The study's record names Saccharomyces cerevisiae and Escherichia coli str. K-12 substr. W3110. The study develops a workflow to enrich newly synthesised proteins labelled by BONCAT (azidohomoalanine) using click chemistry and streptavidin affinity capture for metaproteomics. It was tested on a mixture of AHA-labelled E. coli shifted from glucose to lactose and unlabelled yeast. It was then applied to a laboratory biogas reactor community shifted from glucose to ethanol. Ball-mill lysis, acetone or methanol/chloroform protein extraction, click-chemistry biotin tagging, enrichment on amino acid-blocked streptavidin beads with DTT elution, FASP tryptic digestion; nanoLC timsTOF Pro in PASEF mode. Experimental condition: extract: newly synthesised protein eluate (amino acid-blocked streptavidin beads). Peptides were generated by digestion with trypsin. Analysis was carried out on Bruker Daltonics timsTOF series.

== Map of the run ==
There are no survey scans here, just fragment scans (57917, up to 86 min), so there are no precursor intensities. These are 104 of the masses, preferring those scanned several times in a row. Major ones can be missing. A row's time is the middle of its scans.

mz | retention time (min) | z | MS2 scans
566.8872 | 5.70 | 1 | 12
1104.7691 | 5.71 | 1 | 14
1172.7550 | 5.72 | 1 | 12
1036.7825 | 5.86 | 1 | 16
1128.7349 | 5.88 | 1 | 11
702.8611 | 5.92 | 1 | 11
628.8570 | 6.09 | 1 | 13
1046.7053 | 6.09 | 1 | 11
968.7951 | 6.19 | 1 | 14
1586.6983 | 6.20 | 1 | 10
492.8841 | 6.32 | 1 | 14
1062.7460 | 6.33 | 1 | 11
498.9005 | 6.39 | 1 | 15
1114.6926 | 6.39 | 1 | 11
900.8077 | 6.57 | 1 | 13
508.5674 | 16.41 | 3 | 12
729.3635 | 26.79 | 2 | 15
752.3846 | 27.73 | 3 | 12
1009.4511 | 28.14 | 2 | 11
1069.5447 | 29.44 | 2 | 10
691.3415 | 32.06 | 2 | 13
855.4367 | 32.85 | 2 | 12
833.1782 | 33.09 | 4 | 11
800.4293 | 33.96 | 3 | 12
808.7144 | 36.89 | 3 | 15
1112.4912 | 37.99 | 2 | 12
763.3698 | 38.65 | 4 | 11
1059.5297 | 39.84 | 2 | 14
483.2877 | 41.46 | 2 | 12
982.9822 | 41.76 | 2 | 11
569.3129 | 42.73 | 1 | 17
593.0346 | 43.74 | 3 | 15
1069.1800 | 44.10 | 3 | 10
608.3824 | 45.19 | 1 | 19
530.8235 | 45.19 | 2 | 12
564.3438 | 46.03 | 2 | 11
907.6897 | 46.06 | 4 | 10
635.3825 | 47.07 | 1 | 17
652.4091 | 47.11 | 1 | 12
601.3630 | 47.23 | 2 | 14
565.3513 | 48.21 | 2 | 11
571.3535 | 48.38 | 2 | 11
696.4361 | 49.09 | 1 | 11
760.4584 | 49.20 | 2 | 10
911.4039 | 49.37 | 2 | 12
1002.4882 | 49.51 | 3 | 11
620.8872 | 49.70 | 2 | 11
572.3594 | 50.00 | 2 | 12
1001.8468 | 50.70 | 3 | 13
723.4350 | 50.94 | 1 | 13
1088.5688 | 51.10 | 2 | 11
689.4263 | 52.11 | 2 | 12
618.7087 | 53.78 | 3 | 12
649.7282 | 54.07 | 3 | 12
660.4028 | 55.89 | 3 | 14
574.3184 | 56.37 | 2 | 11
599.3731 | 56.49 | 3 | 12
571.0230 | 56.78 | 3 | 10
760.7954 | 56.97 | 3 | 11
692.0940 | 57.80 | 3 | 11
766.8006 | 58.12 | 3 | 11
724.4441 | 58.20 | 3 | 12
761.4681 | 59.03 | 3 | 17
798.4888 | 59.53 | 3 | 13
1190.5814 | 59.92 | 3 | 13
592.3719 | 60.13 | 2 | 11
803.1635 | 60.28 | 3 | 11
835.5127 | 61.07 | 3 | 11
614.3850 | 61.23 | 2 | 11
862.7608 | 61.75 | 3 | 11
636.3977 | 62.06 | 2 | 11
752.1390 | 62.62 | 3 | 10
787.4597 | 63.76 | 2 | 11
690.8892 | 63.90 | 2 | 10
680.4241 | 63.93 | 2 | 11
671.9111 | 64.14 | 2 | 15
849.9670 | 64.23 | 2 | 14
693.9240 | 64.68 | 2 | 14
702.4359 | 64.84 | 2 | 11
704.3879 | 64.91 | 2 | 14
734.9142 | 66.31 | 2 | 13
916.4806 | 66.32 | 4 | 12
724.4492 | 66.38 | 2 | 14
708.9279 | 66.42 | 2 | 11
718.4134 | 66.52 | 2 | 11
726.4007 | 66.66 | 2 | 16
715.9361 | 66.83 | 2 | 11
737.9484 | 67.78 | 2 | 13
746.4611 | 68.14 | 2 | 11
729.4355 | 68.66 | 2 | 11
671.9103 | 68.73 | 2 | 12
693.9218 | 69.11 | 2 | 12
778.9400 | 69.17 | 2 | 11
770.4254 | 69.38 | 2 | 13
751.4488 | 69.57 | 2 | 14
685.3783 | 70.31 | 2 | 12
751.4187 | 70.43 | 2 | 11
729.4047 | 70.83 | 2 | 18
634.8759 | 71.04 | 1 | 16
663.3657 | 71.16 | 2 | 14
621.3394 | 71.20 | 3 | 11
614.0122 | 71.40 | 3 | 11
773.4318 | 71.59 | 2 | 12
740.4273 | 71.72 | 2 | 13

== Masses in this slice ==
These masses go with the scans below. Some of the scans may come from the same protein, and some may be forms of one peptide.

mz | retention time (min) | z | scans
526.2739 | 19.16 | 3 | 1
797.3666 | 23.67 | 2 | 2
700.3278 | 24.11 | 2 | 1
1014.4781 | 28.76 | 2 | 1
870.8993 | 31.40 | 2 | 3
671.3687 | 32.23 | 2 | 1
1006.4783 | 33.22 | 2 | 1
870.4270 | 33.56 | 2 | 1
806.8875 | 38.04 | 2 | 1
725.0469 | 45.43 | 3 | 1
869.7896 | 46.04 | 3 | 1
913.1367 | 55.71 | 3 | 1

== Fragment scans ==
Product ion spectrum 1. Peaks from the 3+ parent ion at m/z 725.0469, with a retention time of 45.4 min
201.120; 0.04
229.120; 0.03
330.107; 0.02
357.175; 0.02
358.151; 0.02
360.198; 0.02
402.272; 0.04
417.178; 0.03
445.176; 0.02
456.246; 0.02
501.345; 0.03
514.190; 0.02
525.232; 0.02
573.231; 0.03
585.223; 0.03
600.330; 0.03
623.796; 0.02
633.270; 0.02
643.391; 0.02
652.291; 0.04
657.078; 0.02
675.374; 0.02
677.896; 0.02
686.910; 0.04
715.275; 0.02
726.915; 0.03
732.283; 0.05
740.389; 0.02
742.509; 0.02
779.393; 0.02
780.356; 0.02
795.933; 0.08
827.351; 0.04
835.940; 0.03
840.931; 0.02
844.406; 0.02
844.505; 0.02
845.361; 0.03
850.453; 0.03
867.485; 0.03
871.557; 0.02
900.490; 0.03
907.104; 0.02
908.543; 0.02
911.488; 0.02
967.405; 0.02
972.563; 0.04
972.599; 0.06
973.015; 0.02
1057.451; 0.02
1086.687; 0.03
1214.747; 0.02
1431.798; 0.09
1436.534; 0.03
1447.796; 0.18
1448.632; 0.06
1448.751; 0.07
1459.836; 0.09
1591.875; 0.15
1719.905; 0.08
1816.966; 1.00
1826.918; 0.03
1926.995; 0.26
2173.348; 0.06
Likeliest peptide: DLQPEMSSAELTEKLVAAIK
Certainty: 99%
Alternatives: none found
Peaks accounted for: a2 at 201.120; b2 at 229.120; b3 at 357.175; y4 at 402.272; int(PEMS) at 445.176; y5 at 501.345; y12^2 at 643.391; y13-H2O^2 at 677.896; y13^2 at 686.910; y7 at 742.509; b14^2 at 780.356; y15^2 at 795.933; y8 at 871.557; y17-NH3^2 at 900.490; y9 at 972.599; y18^2 at 973.015; y11 at 1214.747; y14 at 1459.836; y16 at 1719.905; y17 at 1816.966; y18-H2O at 1926.995

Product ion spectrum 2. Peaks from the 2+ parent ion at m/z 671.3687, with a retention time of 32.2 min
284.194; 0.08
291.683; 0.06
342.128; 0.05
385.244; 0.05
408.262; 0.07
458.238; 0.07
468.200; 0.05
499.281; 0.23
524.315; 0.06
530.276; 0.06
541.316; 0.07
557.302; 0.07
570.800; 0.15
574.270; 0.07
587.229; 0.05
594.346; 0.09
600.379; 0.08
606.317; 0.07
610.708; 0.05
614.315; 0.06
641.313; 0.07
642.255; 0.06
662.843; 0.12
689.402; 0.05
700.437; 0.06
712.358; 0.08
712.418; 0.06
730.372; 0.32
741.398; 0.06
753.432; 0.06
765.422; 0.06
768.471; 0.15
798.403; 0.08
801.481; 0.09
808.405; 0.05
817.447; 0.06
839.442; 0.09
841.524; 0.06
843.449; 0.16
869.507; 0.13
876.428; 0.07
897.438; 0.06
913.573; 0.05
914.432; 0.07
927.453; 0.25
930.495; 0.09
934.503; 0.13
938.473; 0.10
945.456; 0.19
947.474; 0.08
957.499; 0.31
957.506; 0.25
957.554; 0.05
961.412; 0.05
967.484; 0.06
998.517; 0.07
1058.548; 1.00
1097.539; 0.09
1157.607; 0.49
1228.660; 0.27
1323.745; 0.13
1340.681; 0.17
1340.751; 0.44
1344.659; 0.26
Likeliest peptide: IAVTNLRTPDEI
Certainty: 99%
Alternatives: none found
Peaks accounted for: b3 at 284.194; int(PDE) at 342.128; b4 at 385.244; b5 at 499.281; y10-NH3^2 at 570.800; y5 at 574.270; y11-NH3^2 at 606.317; y6-H2O at 712.358; y6 at 730.372; b7 at 768.471; a8 at 841.524; y7 at 843.449; b8 at 869.507; y8 at 957.499; y9 at 1058.548; y10 at 1157.607; y11 at 1228.660

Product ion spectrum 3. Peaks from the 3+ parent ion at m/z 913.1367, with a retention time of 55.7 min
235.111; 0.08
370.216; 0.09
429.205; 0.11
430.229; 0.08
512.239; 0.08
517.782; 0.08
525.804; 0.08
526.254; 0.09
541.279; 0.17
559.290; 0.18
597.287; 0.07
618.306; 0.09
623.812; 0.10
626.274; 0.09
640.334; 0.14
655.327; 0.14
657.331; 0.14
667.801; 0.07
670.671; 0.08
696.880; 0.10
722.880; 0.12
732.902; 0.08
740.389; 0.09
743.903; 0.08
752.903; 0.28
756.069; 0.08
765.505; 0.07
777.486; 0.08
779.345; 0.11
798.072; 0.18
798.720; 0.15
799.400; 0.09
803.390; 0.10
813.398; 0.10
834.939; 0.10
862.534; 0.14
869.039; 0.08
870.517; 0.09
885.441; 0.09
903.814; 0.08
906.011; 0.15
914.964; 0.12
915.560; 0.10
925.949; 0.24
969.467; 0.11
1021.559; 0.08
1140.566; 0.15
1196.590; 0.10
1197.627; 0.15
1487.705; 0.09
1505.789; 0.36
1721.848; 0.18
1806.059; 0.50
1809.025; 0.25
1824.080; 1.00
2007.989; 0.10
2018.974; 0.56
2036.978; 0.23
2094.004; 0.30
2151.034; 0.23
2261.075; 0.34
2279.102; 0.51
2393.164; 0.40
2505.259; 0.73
Likeliest peptide: no reliable match

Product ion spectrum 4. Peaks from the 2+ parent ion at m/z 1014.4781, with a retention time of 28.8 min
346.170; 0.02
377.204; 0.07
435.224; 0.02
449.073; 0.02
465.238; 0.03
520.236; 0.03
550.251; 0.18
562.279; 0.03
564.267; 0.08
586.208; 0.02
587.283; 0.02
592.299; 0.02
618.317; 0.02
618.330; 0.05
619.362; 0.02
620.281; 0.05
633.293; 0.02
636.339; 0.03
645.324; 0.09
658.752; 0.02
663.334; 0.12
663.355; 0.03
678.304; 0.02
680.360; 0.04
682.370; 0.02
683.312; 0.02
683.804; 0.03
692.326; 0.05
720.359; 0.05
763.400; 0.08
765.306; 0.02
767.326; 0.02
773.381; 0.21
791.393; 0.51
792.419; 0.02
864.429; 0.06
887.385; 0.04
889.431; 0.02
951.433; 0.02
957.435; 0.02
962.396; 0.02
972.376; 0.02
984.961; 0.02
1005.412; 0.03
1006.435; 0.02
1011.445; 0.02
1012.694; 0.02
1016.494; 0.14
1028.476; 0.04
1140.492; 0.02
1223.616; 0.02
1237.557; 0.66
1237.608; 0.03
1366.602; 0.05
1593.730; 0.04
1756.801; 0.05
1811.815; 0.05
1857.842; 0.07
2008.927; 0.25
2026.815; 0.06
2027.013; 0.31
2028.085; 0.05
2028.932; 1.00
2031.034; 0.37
Likeliest peptide: VATYDLQPEM[Oxidation]SSAELTEK
Certainty: 99%
Alternatives: none found
Peaks accounted for: y3 at 377.204; b4 at 435.224; int(YDLQ) at 520.236; b5 at 550.251; b6-H2O at 645.324; b6 at 663.334; y12^2 at 683.312; a7 at 763.400; b7-H2O at 773.381; b7 at 791.393; y8 at 864.429; y11 at 1237.557; y14 at 1593.730; y15 at 1756.801; y16 at 1857.842

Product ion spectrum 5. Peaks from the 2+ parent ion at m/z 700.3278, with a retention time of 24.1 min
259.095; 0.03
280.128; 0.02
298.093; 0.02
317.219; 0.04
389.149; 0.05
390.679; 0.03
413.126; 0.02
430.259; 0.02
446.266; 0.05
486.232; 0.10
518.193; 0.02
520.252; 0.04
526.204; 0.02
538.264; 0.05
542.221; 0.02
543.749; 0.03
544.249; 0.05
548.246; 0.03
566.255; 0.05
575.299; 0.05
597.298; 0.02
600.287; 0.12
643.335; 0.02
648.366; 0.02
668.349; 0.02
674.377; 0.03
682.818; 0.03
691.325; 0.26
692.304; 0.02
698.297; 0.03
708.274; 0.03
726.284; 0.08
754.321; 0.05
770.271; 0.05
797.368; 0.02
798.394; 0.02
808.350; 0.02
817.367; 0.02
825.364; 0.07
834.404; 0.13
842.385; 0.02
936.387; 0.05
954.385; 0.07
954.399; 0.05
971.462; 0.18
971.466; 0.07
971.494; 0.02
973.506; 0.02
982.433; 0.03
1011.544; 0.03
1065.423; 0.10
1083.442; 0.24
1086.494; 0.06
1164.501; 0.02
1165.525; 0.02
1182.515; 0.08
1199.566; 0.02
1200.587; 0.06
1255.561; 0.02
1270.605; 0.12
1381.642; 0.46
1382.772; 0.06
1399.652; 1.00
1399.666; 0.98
Likeliest peptide: EALDHC[Carbamidomethyl]VEEVAK
Certainty: 99%
Alternatives: none found
Peaks accounted for: y3 at 317.219; int(C[Carbamidomethyl]VE) at 389.149; int(DHC[Carbamidomethyl]) at 413.126; y4 at 446.266; y8^2 at 486.232; int(C[Carbamidomethyl]VEE) at 518.193; int(LDHC[Carbamidomethyl]) at 526.204; a5 at 538.264; b9^2 at 542.221; y9^2 at 543.749; b5-H2O at 548.246; b5 at 566.255; y5 at 575.299; y10^2 at 600.287; y6 at 674.377; precursor-H2O^2 at 691.325; a6 at 698.297; b6-H2O at 708.274; b6 at 726.284; y7-NH3 at 817.367; b7 at 825.364; y7 at 834.404; b8-H2O at 936.387; b8 at 954.399; y8 at 971.462; b9-H2O at 1065.423; b9 at 1083.442; y9 at 1086.494; b10-H2O at 1164.501; b10 at 1182.515; y10 at 1199.566; y11 at 1270.605; precursor at 1399.652

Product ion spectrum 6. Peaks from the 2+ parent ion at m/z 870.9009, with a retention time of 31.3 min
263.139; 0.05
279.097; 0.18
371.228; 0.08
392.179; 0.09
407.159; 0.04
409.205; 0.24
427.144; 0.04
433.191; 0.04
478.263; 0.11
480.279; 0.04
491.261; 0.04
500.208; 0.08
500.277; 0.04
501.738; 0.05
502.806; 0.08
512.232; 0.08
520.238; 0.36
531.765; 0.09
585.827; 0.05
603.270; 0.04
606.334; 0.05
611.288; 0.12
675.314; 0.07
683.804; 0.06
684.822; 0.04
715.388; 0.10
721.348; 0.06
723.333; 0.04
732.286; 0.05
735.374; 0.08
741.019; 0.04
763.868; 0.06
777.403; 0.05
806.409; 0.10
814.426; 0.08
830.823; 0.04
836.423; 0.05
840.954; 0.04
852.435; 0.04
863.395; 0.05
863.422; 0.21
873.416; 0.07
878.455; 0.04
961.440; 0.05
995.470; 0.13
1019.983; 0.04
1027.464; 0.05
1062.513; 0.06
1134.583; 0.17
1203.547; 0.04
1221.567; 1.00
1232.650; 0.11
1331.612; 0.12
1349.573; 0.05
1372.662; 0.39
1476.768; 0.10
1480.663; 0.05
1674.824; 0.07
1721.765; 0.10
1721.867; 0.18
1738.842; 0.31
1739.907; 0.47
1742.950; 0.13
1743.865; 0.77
Likeliest peptide: YDLQPEMSSAELTEK
Certainty: 80%
Alternatives: none found
Peaks accounted for: b2 at 279.097; b3 at 392.179; b4 at 520.238; y11^2 at 611.288; y12^2 at 675.314; y13-NH3^2 at 723.333; y7 at 777.403; y9 at 995.470; y11-H2O at 1203.547; y11 at 1221.567; y12-H2O at 1331.612

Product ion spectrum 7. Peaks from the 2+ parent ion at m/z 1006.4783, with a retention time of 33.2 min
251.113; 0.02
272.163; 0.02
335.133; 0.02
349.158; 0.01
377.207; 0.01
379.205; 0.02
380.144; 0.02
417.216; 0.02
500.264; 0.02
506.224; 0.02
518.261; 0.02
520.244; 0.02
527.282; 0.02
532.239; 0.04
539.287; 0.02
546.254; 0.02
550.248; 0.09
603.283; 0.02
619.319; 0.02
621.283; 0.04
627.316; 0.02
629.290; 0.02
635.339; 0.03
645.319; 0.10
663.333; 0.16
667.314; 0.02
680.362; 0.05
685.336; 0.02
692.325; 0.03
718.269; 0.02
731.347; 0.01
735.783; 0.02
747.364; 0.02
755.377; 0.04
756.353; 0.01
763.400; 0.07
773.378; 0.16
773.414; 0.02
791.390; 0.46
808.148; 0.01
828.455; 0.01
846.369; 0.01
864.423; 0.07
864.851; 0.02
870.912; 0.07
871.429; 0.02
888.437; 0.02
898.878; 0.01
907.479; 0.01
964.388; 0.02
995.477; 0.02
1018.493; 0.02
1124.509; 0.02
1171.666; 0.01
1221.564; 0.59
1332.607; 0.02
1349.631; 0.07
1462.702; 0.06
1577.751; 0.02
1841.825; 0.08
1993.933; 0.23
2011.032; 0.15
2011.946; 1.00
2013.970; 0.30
Relative to scan 4, this peptide measures about 16.00 Da lighter. The peaks in common include scan 4's b5, b6, b7, y3 and y8. Shifted by that mass: scan 4's y11 to 1221.564, y14 to 1577.751, y16 to 1841.825.
Likeliest peptide: VATYDLQPEMSSAELTEK
Certainty: 99%
Alternatives: none found
Peaks accounted for: b3 at 272.163; y3 at 377.207; int(TYD) at 380.144; b4-H2O at 417.216; b5-H2O at 532.239; b5 at 550.248; y5 at 619.319; a6 at 635.339; b6-H2O at 645.319; b6 at 663.333; a7 at 763.400; b7-H2O at 773.378; b7 at 791.390; y8 at 864.423; y15^2 at 870.912; b8-NH3 at 871.429; b8 at 888.437; y9 at 995.477; y10 at 1124.509; y11 at 1221.564; y12-NH3 at 1332.607; y12 at 1349.631; y13 at 1462.702; y14 at 1577.751; y16 at 1841.825; precursor at 2011.946

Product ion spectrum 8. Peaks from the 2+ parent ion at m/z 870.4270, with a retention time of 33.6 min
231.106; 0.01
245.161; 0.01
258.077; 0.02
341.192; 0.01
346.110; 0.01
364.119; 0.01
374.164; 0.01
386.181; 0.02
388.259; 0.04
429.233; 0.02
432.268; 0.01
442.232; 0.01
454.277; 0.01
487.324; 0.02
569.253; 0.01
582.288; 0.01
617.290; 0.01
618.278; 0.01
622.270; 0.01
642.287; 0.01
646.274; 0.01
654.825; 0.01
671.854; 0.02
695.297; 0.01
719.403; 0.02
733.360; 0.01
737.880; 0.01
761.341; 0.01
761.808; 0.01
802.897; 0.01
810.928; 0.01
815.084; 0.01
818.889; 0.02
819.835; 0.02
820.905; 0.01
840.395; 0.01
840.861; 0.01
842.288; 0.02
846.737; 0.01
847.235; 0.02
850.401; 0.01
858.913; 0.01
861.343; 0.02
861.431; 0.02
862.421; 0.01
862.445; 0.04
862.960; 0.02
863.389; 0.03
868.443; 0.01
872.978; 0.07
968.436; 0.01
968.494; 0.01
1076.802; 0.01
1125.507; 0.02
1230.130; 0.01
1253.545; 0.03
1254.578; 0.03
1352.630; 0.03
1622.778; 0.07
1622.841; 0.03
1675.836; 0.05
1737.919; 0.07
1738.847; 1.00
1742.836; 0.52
Likeliest peptide: AVEALDHC[Carbamidomethyl]VEEVAKAV
Certainty: 30%
Alternatives: none found
Peaks accounted for: y4 at 388.259; y5 at 487.324; b11-H2O^2 at 618.278; b15-H2O^2 at 802.897; precursor-H2O^2 at 861.431; b11 at 1253.545; b12 at 1352.630; b15 at 1622.778

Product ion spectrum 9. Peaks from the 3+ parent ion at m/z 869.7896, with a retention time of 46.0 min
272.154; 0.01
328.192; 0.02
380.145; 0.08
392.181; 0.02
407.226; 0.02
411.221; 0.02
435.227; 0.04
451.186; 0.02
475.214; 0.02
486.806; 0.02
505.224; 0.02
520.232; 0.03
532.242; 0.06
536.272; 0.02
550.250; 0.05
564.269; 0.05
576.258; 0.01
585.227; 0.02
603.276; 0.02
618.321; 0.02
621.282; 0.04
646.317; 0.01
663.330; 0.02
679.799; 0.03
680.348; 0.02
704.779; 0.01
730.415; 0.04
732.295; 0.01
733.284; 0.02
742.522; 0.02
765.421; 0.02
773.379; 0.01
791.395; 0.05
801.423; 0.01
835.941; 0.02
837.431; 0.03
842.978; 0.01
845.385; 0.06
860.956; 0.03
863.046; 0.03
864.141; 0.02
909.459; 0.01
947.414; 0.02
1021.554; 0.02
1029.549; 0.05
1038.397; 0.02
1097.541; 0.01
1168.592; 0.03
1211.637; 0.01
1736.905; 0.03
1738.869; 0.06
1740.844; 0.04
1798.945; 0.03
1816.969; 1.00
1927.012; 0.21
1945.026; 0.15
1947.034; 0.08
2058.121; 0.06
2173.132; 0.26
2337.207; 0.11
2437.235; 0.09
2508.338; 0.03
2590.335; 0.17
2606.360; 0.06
Compared with scan 1, the neutral mass is about 434.23 Da heavier. The peaks in common include that scan's y7 and y17. Shifted by that mass: scan 1's b3 to 791.395 (b7 here).
Likeliest peptide: VATYDLQPEMSSAELTEKLVAAIK
Certainty: 90%
Alternatives: none found
Peaks accounted for: int(TYD) at 380.145; int(YDL) at 392.181; a4 at 407.226; b4 at 435.227; y9^2 at 486.806; b5-H2O at 532.242; b5 at 550.250; b6 at 663.330; y14^2 at 730.415; y7 at 742.522; b7-H2O at 773.379; b7 at 791.395; y19^2 at 1029.549; y21^2 at 1168.592; y17-H2O at 1798.945; y17 at 1816.969; y18-H2O at 1927.012; y18 at 1945.026; y19 at 2058.121; y20 at 2173.132; y22 at 2437.235; y23 at 2508.338

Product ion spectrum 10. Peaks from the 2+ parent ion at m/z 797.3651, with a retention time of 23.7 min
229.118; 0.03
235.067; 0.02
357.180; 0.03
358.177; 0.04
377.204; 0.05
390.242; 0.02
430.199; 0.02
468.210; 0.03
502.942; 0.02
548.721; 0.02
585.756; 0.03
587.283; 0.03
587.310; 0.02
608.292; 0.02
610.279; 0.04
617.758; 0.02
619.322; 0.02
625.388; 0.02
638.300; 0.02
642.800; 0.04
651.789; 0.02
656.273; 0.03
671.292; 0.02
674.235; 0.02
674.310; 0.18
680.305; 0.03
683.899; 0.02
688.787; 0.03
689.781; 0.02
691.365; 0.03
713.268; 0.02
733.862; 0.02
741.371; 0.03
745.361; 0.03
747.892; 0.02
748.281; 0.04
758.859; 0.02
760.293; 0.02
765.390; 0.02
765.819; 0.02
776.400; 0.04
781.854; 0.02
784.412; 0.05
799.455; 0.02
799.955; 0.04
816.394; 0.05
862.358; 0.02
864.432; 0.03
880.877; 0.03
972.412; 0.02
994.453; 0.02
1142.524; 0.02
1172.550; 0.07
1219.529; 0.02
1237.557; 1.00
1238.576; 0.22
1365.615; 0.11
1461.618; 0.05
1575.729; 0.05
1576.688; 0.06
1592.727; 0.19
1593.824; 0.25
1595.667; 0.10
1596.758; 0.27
Likeliest peptide: DLQPEM[Oxidation]SSAELTEK
Certainty: 50%
Alternatives: none found
Peaks accounted for: b2 at 229.118; b3 at 357.180; y3 at 377.204; y11-H2O^2 at 610.279; y5 at 619.322; y12-H2O^2 at 674.310; y8 at 864.432; y9-NH3 at 994.453; y11 at 1237.557; y12 at 1365.615

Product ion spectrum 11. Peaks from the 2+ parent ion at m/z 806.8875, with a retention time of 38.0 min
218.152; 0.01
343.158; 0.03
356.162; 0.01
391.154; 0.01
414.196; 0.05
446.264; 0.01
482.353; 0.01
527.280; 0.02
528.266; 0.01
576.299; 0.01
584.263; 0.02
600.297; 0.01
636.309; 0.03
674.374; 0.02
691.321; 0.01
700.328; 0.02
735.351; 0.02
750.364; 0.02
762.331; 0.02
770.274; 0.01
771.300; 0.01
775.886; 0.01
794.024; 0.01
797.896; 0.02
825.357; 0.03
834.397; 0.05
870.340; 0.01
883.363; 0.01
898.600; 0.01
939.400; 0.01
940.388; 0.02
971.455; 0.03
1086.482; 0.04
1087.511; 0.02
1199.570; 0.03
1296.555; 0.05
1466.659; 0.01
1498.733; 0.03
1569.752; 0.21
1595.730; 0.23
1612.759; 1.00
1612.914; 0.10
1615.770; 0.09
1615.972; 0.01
Relative to scan 5, this peptide measures about 213.12 Da heavier. The peaks in common include scan 5's y4, y6, y7, y8, y9, y10 and y10^2. Shifted by that mass: that scan's b6 to 939.400 (b8 here), b9 to 1296.555 (b11 here).
Likeliest peptide: [Carbamyl]-AVEALDHC[Carbamidomethyl]VEEVAK
Certainty: 85%
Alternatives: none found
Peaks accounted for: y2 at 218.152; b3 at 343.158; b4 at 414.196; y4 at 446.264; b5 at 527.280; b10^2 at 584.263; y10^2 at 600.297; y6 at 674.374; y12-H2O^2 at 691.321; y12^2 at 700.328; precursor-H2O^2 at 797.896; y7 at 834.397; b8 at 939.400; y8 at 971.455; y9 at 1086.482; y10 at 1199.570; b11 at 1296.555; b13 at 1466.659; y13 at 1498.733; precursor at 1612.759

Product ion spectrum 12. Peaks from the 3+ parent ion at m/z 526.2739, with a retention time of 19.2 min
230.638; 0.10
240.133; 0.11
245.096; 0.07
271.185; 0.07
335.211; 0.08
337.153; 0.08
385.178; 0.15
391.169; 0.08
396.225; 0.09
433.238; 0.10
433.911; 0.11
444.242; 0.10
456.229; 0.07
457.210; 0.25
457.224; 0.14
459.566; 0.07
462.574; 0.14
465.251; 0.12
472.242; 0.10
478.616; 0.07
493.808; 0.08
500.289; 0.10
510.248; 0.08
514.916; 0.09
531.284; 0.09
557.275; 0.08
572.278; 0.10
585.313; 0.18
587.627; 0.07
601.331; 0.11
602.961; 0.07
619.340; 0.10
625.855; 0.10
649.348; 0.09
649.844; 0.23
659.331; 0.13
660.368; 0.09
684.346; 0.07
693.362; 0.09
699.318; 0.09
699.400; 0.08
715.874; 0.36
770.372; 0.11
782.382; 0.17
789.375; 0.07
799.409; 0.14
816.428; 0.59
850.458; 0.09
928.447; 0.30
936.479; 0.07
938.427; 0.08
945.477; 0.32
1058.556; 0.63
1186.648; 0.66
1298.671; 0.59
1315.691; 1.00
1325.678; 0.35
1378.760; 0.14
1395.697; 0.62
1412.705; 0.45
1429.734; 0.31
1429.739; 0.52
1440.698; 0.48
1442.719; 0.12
Likeliest peptide: FNEKLENIERER
Certainty: 99%
Alternatives: none found
Peaks accounted for: y3^2 at 230.638; b2-NH3 at 245.096; y9^3 at 396.225; y4-NH3 at 572.278; y9-NH3^2 at 585.313; y10-H2O^2 at 649.348; y10-NH3^2 at 649.844; y6-NH3 at 799.409; y6 at 816.428; y7-NH3 at 928.447; y7 at 945.477; y8 at 1058.556; y9 at 1186.648; y10-NH3 at 1298.671; y10 at 1315.691; y11-NH3 at 1412.705; y11 at 1429.739

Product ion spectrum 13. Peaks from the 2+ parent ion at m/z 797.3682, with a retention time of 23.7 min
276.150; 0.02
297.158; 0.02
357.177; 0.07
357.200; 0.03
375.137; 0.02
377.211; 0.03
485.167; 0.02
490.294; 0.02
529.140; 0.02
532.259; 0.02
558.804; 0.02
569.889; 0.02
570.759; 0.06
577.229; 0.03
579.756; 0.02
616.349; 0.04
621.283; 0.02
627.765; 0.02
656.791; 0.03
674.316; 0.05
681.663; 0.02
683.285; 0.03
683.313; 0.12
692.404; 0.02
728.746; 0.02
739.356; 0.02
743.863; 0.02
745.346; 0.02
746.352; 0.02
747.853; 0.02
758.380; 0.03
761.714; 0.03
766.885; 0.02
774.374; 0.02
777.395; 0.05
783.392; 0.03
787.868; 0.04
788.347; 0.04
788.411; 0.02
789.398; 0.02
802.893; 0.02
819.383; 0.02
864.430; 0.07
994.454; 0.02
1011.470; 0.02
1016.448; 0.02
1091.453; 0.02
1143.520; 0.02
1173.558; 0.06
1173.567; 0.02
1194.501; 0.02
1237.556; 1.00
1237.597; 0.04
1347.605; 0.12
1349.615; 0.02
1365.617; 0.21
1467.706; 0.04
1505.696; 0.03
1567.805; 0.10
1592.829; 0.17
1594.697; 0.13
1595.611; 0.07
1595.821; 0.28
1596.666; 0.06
Against scan 4, this peptide measures about 434.22 Da lighter. The peaks in common include scan 4's y8, y11 and y12^2. Moved by the same mass: that scan's b7 to 357.177 (b3 here).
Likeliest peptide: DLQPEM[Oxidation]SSAELTEK
Certainty: 99%
Alternatives: none found
Peaks accounted for: y2 at 276.150; b3 at 357.177; y4 at 490.294; y10^2 at 570.759; y12-H2O^2 at 674.316; y12^2 at 683.313; y7 at 777.395; y8 at 864.430; y9-NH3 at 994.454; y9 at 1011.470; y11-CH4SO at 1173.558; y11 at 1237.556; y12-H2O at 1347.605; y12 at 1365.617

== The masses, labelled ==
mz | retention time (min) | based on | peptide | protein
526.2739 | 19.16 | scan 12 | FNEKLENIERER | mnmG
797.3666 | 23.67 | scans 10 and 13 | DLQPEM[Oxidation]SSAELTEK | gpmI
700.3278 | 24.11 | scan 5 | EALDHC[Carbamidomethyl]VEEVAK | gpmI
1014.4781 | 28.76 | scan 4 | VATYDLQPEM[Oxidation]SSAELTEK | gpmI
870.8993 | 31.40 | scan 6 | YDLQPEMSSAELTEK (uncertain) | gpmI, if the peptide is right
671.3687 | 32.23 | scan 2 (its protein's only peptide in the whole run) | IAVTNLRTPDEI | nuoB (rests on one peptide)
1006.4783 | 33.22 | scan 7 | VATYDLQPEMSSAELTEK | gpmI
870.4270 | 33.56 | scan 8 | AVEALDHC[Carbamidomethyl]VEEVAKAV (only a guess) | gpmI, if the peptide is right
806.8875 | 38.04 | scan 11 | [Carbamyl]-AVEALDHC[Carbamidomethyl]VEEVAK | gpmI
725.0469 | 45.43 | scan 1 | DLQPEMSSAELTEKLVAAIK | gpmI
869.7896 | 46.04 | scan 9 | VATYDLQPEMSSAELTEKLVAAIK | gpmI
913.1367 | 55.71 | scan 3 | unassigned | -

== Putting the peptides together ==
- Scans 1, 4, 5, 7, 9, 11 and 13: 6 peptides of 2,3-bisphosphoglycerate-independent phosphoglycerate mutase (gpmI, Q8XDE9). These scans cover residues 365-388 and 417-430 of its 514 residues. Scans 6, 8 and 10 may belong here too.